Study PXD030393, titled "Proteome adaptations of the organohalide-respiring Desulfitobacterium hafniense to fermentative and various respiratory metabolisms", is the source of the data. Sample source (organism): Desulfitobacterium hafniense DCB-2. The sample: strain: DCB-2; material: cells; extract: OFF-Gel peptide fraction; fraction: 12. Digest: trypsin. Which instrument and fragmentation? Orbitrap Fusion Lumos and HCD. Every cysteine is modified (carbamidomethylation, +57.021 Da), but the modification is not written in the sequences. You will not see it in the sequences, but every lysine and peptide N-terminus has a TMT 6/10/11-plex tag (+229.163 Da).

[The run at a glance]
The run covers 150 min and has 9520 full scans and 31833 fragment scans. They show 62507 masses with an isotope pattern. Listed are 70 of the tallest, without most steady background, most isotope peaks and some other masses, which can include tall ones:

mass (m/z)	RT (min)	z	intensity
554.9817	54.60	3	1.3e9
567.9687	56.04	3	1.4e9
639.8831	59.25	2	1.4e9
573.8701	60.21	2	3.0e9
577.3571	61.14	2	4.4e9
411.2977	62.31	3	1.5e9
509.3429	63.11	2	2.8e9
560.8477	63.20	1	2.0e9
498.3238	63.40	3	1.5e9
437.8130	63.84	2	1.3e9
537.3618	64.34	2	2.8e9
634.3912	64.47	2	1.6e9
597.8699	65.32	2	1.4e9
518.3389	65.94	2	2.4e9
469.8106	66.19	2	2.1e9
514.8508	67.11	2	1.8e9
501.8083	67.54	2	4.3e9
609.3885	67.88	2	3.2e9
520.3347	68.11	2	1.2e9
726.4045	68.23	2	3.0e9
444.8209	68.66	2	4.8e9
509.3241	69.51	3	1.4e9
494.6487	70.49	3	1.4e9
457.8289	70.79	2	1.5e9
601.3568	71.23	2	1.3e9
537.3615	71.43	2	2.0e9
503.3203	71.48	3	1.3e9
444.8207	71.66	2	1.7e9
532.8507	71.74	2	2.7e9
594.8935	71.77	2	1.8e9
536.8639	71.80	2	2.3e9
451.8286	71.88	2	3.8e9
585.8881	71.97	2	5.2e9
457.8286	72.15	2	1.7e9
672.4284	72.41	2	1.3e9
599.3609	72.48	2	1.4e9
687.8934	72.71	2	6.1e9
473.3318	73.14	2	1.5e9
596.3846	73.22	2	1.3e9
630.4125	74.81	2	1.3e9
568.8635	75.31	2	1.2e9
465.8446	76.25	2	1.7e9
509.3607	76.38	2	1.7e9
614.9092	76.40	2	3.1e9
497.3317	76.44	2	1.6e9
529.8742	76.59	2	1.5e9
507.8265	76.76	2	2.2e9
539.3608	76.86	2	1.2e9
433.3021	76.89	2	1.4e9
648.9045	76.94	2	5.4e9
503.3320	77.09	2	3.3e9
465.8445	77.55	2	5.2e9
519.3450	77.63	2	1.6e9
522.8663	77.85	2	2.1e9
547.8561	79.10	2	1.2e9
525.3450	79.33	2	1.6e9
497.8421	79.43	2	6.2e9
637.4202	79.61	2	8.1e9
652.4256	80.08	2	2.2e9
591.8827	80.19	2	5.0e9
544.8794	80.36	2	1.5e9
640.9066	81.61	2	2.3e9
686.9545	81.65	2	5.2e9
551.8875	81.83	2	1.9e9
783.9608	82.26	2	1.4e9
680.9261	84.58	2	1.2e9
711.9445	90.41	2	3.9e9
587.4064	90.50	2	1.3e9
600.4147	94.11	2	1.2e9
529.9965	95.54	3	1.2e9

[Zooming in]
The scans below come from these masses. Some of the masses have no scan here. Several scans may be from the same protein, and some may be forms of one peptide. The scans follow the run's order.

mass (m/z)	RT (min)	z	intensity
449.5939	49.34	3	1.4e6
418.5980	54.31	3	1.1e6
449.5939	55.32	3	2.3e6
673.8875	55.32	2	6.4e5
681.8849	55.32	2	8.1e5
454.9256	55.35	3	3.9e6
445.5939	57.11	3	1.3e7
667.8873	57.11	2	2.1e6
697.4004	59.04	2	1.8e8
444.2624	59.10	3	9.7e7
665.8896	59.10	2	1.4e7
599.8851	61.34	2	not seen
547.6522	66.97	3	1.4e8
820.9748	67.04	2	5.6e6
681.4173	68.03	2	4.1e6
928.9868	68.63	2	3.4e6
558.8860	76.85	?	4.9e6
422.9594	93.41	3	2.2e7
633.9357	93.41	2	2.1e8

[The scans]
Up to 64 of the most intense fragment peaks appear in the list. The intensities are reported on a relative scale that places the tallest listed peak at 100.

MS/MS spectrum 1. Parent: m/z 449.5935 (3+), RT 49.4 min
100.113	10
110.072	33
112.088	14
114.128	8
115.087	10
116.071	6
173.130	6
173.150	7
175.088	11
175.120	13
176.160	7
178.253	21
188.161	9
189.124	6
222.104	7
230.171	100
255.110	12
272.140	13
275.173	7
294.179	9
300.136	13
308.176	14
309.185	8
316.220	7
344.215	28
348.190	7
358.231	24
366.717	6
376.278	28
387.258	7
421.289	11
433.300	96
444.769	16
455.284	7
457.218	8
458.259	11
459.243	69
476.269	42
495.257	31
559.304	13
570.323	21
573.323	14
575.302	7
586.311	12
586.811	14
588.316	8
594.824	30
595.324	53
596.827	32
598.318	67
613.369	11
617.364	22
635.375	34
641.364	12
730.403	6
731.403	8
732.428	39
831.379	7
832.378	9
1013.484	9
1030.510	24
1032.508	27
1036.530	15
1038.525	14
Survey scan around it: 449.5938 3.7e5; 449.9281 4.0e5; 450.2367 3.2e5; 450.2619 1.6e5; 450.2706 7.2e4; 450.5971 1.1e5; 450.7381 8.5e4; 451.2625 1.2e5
Annotation:
mz,ion
376.278,y1
433.300,y2
635.375,y3
732.428,y4
366.717,y4^2
444.769,y5^2
344.215,b1
459.243,b2
308.176,b3^2
617.364,y3-H2O
598.318,b3-NH3
348.190,b4-NH3^2
316.220,a1
112.088,Imm-R-NH3
230.171,intact tag
Best hit: NDRPW(+15.99)GK - 0.85
Protein: Cephalosporin hydroxylase (Dhaf_4184, B8FTV0)

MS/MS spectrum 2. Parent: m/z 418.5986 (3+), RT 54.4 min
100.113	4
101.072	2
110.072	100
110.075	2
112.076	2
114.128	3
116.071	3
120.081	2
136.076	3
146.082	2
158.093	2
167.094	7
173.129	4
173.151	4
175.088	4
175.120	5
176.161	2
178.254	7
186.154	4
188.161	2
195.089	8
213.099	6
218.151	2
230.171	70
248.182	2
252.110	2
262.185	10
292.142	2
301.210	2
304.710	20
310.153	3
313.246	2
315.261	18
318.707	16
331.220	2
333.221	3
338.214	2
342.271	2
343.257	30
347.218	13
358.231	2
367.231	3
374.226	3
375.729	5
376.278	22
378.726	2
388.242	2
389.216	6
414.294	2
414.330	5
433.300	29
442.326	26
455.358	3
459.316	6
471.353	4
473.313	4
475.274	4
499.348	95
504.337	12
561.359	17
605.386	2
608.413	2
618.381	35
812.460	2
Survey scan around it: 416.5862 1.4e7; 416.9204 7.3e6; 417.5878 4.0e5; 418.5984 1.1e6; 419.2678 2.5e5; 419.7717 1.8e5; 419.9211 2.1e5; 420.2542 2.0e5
Annotation:
mz,ion
376.278,y1
433.300,y2
504.337,y3
561.359,y4
618.381,y5
812.460,y7
343.257,b1
442.326,b2
499.348,b3
318.707,b4^2
347.218,b5^2
375.729,b6^2
338.214,b5-H2O^2
315.261,a1
414.330,a2
471.353,a3
167.094,internal GH-CO
195.089,internal GH
252.110,internal GHG
110.072,Imm-H
230.171,intact tag
Best hit: LVGHGGAGK - 0.99
Protein: Elongation factor G (Dhaf_2972, B8FYS2)

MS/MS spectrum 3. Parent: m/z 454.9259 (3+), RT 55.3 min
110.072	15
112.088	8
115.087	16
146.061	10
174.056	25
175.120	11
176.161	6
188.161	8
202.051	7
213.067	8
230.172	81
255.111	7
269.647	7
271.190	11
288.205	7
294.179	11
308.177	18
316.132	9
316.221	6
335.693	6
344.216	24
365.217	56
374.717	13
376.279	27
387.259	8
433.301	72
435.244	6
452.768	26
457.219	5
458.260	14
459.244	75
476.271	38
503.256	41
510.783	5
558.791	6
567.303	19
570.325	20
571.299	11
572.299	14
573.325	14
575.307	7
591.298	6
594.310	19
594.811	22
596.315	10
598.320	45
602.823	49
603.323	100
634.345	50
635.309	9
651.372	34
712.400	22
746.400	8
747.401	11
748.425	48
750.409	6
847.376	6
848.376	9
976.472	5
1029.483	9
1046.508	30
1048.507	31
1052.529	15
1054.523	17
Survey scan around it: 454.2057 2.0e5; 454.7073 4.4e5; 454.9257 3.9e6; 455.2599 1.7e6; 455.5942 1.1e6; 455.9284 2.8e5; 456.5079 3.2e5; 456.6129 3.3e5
Against scan 1, the neutral mass is about 16.00 Da heavier. Recurring here: scan 1's b1, b2, b3^2, y1 and y2. Shifted by that mass, divided by the ion's charge: that scan's y3 to 651.372, y4 to 748.425, y4^2 to 374.717, y5^2 to 452.768.
Annotation:
mz,ion
376.279,y1
433.301,y2
651.372,y3
748.425,y4
374.717,y4^2
452.768,y5^2
344.216,b1
459.244,b2
308.177,b3^2
712.400,b4
634.345,y3-NH3
598.320,b3-NH3
316.221,a1
112.088,Imm-R-NH3
230.172,intact tag
Best hit: NDRPW(+31.99)GK - 0.90
Protein: Cephalosporin hydroxylase (Dhaf_4184, B8FTV0)

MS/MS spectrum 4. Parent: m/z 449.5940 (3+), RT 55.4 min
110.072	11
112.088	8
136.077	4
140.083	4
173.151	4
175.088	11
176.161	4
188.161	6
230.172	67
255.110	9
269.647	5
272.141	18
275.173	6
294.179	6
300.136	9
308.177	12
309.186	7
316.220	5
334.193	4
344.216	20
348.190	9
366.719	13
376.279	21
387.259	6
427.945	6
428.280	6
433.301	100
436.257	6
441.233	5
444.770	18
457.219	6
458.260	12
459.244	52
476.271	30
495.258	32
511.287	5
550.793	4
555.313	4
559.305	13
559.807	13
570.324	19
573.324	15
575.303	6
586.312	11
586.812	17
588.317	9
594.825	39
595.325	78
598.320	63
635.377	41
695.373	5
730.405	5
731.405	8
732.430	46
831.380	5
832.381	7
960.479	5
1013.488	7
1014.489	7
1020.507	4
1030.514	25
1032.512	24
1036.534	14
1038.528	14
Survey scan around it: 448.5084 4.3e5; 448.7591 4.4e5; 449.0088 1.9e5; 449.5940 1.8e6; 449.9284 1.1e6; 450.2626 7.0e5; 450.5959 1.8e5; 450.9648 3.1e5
Same precursor as scan 1, but 6 min later. Shared peaks include scan 1's b2, b3^2, y1, y2, y3, y4, y4^2 and y5^2.
Annotation:
mz,ion
376.279,y1
433.301,y2
635.377,y3
732.430,y4
366.719,y4^2
444.770,y5^2
344.216,b1
459.244,b2
308.177,b3^2
436.257,y5-NH3^2
441.233,b2-H2O
598.320,b3-NH3
695.373,b4-NH3
348.190,b4-NH3^2
316.220,a1
112.088,Imm-R-NH3
230.172,intact tag
Best hit: NDRPW(+15.99)GK - 0.90
Protein: Cephalosporin hydroxylase (Dhaf_4184, B8FTV0)

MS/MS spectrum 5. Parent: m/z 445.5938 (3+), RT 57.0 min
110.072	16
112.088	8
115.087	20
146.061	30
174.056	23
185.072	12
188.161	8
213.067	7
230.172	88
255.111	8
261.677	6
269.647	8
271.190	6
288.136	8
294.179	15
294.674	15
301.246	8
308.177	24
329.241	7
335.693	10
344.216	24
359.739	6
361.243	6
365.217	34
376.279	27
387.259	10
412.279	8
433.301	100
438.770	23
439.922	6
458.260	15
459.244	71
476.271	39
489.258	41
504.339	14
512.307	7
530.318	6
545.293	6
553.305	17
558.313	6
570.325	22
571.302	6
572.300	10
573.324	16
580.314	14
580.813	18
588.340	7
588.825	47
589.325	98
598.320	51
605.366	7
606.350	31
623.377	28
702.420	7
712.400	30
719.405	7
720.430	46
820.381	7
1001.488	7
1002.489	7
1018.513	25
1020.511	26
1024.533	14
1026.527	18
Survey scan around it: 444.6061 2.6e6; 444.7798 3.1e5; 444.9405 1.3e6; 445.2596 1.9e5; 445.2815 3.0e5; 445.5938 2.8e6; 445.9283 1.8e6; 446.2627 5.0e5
Against scan 1, the neutral mass is about 12.00 Da lighter. The peaks in common include that scan's b1, b2, b3^2, y1 and y2. Shifted by that mass, divided by the ion's charge: that scan's y3 to 623.377, y4 to 720.430, y5^2 to 438.770.
Annotation:
mz,ion
376.279,y1
433.301,y2
623.377,y3
720.430,y4
438.770,y5^2
344.216,b1
459.244,b2
308.177,b3^2
712.400,b4
605.366,y3-H2O
606.350,y3-NH3
702.420,y4-H2O
598.320,b3-NH3
439.922,precursor-NH3^3
112.088,Imm-R-NH3
230.172,intact tag
Best hit: NDRPW(+3.99)GK - 0.90
Protein: Cephalosporin hydroxylase (Dhaf_4184, B8FTV0)

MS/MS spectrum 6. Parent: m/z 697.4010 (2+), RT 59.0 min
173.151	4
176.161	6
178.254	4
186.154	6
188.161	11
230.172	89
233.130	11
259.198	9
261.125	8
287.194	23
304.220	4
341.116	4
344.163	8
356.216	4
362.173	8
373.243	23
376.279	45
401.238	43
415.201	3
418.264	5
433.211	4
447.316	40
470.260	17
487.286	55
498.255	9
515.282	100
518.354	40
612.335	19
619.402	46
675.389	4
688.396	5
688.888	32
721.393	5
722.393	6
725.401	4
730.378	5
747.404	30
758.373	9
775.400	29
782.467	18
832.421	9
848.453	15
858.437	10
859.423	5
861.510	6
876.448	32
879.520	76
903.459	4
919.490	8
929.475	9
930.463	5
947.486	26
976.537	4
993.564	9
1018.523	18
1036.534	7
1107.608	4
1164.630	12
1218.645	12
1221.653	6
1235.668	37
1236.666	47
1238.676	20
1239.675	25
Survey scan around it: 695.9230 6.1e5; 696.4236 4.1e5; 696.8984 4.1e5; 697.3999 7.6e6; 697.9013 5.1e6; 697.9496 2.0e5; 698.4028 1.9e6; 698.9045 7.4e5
Annotation:
mz,ion
376.279,y1
447.316,y2
518.354,y3
619.402,y4
782.467,y5
879.520,y6
993.564,y7
1107.608,y8
287.194,b1
401.238,b2
515.282,b3
612.335,b4
775.400,b5
876.448,b6
947.486,b7
1018.523,b8
861.510,y6-H2O
976.537,y7-NH3
498.255,b3-NH3
758.373,b5-NH3
858.437,b6-H2O
859.423,b6-NH3
929.475,b7-H2O
930.463,b7-NH3
259.198,a1
373.243,a2
487.286,a3
747.404,a5
848.453,a6
919.490,a7
688.396,precursor-H2O^2
688.888,precursor-NH3^2
233.130,internal PY-CO
261.125,internal PY
344.163,internal PYT-H2O
362.173,internal PYT
433.211,internal PYTA
230.172,intact tag
Best hit: GNNPYTAAK - 0.99
Protein: Cephalosporin hydroxylase (Dhaf_4184, B8FTV0)

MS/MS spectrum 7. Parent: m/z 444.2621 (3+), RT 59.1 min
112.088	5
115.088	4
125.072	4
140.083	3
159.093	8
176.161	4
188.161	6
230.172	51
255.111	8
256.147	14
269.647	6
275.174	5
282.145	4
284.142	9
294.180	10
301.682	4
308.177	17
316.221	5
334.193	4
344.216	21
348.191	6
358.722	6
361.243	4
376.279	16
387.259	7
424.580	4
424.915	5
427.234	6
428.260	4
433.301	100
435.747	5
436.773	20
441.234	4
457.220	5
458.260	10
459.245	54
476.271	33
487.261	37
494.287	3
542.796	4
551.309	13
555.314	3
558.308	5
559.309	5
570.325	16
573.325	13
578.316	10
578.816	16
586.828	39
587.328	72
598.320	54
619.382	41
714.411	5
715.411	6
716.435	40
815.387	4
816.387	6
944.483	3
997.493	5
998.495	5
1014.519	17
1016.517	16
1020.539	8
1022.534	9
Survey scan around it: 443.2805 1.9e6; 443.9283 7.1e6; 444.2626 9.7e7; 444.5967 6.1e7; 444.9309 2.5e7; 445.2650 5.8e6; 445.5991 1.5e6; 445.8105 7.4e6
Against scan 5, this peptide measures about 4.00 Da lighter. Recurring here: that scan's b1, b2, b3^2, y1 and y2. Moved by the same mass, divided by the ion's charge: scan 5's y3 to 619.382, y4 to 716.435, y5^2 to 436.773.
Annotation:
mz,ion
376.279,y1
433.301,y2
619.382,y3
716.435,y4
358.722,y4^2
436.773,y5^2
494.287,y6^2
344.216,b1
459.245,b2
308.177,b3^2
301.682,y3-NH3^2
428.260,y5-NH3^2
441.234,b2-H2O
598.320,b3-NH3
348.191,b4-NH3^2
316.221,a1
256.147,internal PW-CO
284.142,internal PW
112.088,Imm-R-NH3
159.093,Imm-W
230.172,intact tag
Best hit: NDRPWGK - 0.99
Protein: Cephalosporin hydroxylase (Dhaf_4184, B8FTV0)

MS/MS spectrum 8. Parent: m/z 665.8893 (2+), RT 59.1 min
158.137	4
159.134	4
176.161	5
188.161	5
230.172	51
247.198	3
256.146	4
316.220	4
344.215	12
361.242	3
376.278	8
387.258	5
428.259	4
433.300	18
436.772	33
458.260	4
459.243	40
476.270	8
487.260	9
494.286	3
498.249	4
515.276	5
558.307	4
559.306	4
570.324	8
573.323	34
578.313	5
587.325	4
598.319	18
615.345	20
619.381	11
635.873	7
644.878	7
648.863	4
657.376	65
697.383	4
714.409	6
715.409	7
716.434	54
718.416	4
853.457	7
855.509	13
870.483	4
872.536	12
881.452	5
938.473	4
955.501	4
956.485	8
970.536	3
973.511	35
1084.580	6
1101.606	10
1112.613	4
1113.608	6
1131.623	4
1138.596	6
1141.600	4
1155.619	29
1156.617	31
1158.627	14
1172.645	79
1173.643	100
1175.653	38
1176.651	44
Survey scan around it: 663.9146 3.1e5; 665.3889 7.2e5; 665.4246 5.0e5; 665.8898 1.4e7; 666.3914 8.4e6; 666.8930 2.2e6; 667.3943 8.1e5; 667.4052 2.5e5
The same neutral mass as scan 7, in a different charge state and at about the same time. Shared peaks include that scan's b1, b2, y1, y2, y3, y4, y5^2 and y6^2.
Annotation:
mz,ion
376.278,y1
433.300,y2
619.381,y3
716.434,y4
872.536,y5
436.772,y5^2
494.286,y6^2
344.215,b1
459.243,b2
615.345,b3
955.501,b6
855.509,y5-NH3
428.259,y5-NH3^2
970.536,y6-NH3
598.319,b3-NH3
881.452,b5-NH3
938.473,b6-NH3
316.220,a1
657.376,precursor-NH3^2
230.172,intact tag
Best hit: NDRPWGK - 0.99
Protein: Cephalosporin hydroxylase (Dhaf_4184, B8FTV0)

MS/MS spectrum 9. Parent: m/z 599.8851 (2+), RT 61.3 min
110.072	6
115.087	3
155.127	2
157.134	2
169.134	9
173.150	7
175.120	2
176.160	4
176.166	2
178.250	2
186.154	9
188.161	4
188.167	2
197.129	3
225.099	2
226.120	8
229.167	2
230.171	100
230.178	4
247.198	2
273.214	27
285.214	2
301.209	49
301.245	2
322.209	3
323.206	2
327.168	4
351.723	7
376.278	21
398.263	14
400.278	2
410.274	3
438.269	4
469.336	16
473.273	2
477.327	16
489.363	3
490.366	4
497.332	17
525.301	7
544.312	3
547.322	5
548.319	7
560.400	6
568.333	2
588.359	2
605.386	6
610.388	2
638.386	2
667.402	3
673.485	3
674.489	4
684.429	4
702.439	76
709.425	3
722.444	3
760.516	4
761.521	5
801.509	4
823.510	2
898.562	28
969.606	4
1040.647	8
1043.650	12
Annotation:
mz,ion
376.278,y1
477.327,y2
605.386,y3
702.439,y4
351.723,y4^2
801.509,y5
898.562,y6
301.209,b1
398.263,b2
497.332,b3
722.444,b5
588.359,y3-NH3
684.429,y4-H2O
273.214,a1
469.336,a3
169.134,internal PV-CO
197.129,internal PV
226.120,internal PQ
327.168,internal PQT
230.171,intact tag
Best hit: APVPQTK - 0.99
Protein: Elongation factor G (Dhaf_2972, B8FYS2)

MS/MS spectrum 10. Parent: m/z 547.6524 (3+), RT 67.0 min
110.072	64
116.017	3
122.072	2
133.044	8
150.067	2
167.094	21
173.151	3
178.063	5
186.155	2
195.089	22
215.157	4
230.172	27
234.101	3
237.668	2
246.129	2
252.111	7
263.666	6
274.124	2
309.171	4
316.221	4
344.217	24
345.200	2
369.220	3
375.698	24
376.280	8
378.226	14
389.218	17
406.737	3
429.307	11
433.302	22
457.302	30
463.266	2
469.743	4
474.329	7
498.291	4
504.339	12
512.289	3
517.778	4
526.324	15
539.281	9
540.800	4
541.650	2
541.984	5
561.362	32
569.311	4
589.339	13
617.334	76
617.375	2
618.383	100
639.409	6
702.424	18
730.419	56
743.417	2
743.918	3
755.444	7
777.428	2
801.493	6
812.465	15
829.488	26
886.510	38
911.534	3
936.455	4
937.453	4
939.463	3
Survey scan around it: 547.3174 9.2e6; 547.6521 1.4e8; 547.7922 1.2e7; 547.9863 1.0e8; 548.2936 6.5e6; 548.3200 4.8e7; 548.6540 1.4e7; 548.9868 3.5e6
Compared with scan 2, this peptide measures about 387.16 Da heavier. The peaks in common include that scan's y1, y2, y3, y4, y5 and y7. Shifted by that mass, divided by the ion's charge: that scan's b1 to 730.419 (b4 here), b2 to 829.488 (b5 here), b3 to 886.510 (b6 here), b4^2 to 512.289 (b7^2 here), b5^2 to 540.800 (b8^2 here).
Annotation:
mz,ion
376.280,y1
433.302,y2
504.339,y3
561.362,y4
618.383,y5
755.444,y6
378.226,y6^2
812.465,y7
406.737,y7^2
911.534,y8
344.217,b1
457.302,b2
617.334,b3
730.419,b4
829.488,b5
886.510,b6
512.289,b7^2
540.800,b8^2
569.311,b9^2
316.221,a1
429.307,a2
589.339,a3
702.424,a4
801.493,a5
541.650,precursor-H2O^3
167.094,internal GH-CO
195.089,internal GH
246.129,internal IC-CO
252.111,internal GHG
274.124,internal IC
110.072,Imm-H
133.044,Imm-C(cam)
230.172,intact tag
Best hit: NICLVGHGGAGK - 0.99
Protein: Elongation factor G (Dhaf_2972, B8FYS2)

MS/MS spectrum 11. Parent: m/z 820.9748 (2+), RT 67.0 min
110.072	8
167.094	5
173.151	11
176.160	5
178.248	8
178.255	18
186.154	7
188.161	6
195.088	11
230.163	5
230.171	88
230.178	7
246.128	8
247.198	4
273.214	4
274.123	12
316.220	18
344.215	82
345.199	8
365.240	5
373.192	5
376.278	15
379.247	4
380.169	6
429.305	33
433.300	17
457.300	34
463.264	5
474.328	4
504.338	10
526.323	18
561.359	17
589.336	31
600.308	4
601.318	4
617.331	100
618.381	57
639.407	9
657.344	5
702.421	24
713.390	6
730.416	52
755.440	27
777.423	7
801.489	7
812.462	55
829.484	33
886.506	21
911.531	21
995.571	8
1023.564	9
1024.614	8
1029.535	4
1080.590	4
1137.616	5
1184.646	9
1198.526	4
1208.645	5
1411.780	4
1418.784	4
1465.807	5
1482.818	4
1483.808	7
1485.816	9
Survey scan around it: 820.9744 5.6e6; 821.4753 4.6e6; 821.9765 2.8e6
Same neutral mass as scan 10, in a different charge state and at about the same time. Recurring here: that scan's y1, y2, y3, y4, y5, y6, y7 and y8.
Annotation:
mz,ion
376.278,y1
433.300,y2
504.338,y3
561.359,y4
618.381,y5
755.440,y6
812.462,y7
911.531,y8
1024.614,y9
1184.646,y10
344.215,b1
457.300,b2
617.331,b3
730.416,b4
829.484,b5
886.506,b6
1023.564,b7
1080.590,b8
1137.616,b9
1208.645,b10
600.308,b3-NH3
713.390,b4-NH3
316.220,a1
429.305,a2
589.336,a3
702.421,a4
801.489,a5
995.571,a7
167.094,internal GH-CO
195.088,internal GH
246.128,internal IC-CO
274.123,internal IC
373.192,internal CLV
110.072,Imm-H
230.171,intact tag
Best hit: NICLVGHGGAGK - 0.99
Protein: Elongation factor G (Dhaf_2972, B8FYS2)

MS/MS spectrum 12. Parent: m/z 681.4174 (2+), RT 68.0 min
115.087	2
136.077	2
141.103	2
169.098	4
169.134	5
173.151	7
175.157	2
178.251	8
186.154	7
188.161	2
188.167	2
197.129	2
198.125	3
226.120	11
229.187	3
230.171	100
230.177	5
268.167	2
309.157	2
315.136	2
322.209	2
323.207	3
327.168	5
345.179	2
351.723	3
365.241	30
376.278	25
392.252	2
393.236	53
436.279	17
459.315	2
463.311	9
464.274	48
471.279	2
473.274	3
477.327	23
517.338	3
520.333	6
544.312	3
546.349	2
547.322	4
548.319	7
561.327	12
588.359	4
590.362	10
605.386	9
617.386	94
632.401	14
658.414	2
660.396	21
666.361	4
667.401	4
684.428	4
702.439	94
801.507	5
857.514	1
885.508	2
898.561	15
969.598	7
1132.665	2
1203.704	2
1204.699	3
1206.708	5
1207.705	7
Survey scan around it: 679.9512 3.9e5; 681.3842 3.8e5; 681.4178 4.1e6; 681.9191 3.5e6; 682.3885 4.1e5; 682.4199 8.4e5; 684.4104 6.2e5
Relative to scan 9, this peptide measures about 163.06 Da heavier. Recurring here: scan 9's y1, y2, y3, y4, y4^2, y5 and y6. Shifted by that mass: that scan's b1 to 464.274 (b2 here), b2 to 561.327 (b3 here), b3 to 660.396 (b4 here), b5 to 885.508 (b6 here).
Annotation:
mz,ion
376.278,y1
477.327,y2
605.386,y3
702.439,y4
351.723,y4^2
801.507,y5
898.561,y6
969.598,y7
393.236,b1
464.274,b2
561.327,b3
660.396,b4
885.508,b6
459.315,y2-H2O
588.359,y3-NH3
684.428,y4-H2O
392.252,y5-H2O^2
365.241,a1
436.279,a2
632.401,a4
857.514,a6
141.103,internal AP-CO
169.098,internal AP
169.134,internal PV-CO
197.129,internal PV
198.125,internal PQ-CO
226.120,internal PQ
268.167,internal APV
309.157,internal PQT-H2O
327.168,internal PQT
136.077,Imm-Y
230.171,intact tag
Best hit: YAPVPQTK - 0.99
Protein: Elongation factor G (Dhaf_2972, B8FYS2)

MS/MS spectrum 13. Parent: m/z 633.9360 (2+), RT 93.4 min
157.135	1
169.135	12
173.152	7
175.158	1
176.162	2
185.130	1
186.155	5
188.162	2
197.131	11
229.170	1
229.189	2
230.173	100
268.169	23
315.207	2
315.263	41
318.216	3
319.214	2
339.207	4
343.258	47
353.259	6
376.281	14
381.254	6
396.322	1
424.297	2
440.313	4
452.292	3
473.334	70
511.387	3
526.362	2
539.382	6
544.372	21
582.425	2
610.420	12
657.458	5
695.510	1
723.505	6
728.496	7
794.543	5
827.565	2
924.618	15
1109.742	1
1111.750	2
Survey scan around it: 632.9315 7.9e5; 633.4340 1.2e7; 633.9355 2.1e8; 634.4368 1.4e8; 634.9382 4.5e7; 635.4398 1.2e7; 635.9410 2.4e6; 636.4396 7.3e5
Annotation:
mz,ion
376.281,y1
473.334,y2
544.372,y3
657.458,y4
728.496,y5
827.565,y6
924.618,y7
343.258,b1
440.313,b2
539.382,b3
610.420,b4
723.505,b5
794.543,b6
526.362,y3-H2O
315.263,a1
511.387,a3
582.425,a4
695.510,a5
157.135,internal AI-CO
169.135,internal PV-CO
185.130,internal AI
197.131,internal PV
268.169,internal PVA
381.254,internal PVAI
452.292,internal PVAIA
230.173,intact tag
Best hit: LPVAIAPK - 0.99
Protein: Elongation factor G (Dhaf_2972, B8FYS2)

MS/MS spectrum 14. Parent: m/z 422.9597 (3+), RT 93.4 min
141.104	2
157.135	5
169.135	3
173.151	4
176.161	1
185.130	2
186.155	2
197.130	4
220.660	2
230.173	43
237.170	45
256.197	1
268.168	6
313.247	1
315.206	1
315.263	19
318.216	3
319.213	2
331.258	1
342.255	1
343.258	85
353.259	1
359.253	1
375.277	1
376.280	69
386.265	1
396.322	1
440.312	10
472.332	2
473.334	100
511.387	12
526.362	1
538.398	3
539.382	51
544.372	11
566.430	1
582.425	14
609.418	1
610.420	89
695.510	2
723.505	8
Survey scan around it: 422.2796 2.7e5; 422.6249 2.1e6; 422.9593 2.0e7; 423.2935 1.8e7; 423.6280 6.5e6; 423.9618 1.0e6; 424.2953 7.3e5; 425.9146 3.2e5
Same neutral mass as scan 13, at another charge and at about the same time. Recurring here: scan 13's b1, b2, b3, b4, b5, y1, y2 and y3.
Annotation:
mz,ion
376.280,y1
473.334,y2
237.170,y2^2
544.372,y3
343.258,b1
440.312,b2
539.382,b3
610.420,b4
723.505,b5
359.253,y1-NH3
526.362,y3-H2O
315.263,a1
511.387,a3
582.425,a4
695.510,a5
157.135,internal AI-CO
169.135,internal PV-CO
185.130,internal AI
197.130,internal PV
268.168,internal PVA
230.173,intact tag
Best hit: LPVAIAPK - 0.99
Protein: Elongation factor G (Dhaf_2972, B8FYS2)

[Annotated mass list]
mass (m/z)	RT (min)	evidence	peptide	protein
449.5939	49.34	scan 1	NDRPW(+15.99)GK	Cephalosporin hydroxylase (B8FTV0)
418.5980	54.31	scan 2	LVGHGGAGK	Elongation factor G (B8FYS2)
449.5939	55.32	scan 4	NDRPW(+15.99)GK	Cephalosporin hydroxylase (B8FTV0)
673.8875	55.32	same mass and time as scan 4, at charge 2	NDRPW(+15.99)GK	Cephalosporin hydroxylase (B8FTV0)
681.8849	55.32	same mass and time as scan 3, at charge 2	NDRPW(+31.99)GK	Cephalosporin hydroxylase (B8FTV0)
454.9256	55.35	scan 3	NDRPW(+31.99)GK	Cephalosporin hydroxylase (B8FTV0)
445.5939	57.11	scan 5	NDRPW(+3.99)GK	Cephalosporin hydroxylase (B8FTV0)
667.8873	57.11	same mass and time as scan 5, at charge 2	NDRPW(+3.99)GK	Cephalosporin hydroxylase (B8FTV0)
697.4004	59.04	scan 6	GNNPYTAAK	Cephalosporin hydroxylase (B8FTV0)
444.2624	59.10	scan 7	NDRPWGK	Cephalosporin hydroxylase (B8FTV0)
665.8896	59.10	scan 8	NDRPWGK	Cephalosporin hydroxylase (B8FTV0)
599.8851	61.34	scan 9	APVPQTK	Elongation factor G (B8FYS2)
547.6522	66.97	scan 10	NICLVGHGGAGK	Elongation factor G (B8FYS2)
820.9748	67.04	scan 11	NICLVGHGGAGK	Elongation factor G (B8FYS2)
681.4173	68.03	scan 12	YAPVPQTK	Elongation factor G (B8FYS2)
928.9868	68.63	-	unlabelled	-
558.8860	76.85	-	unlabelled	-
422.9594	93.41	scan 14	LPVAIAPK	Elongation factor G (B8FYS2)
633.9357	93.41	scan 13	LPVAIAPK	Elongation factor G (B8FYS2)

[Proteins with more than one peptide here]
- Scans 1, 3, 4, 5, 6, 7 and 8: 2 peptides of Cephalosporin hydroxylase (Dhaf_4184, B8FTV0). These scans cover residues 202-217 of its 250 residues.
- Scans 2, 9, 10, 11, 12, 13 and 14: 5 peptides of Elongation factor G (Dhaf_2972, B8FYS2). These scans cover residues 11-22, 277-284 and 386-393 of its 673 residues.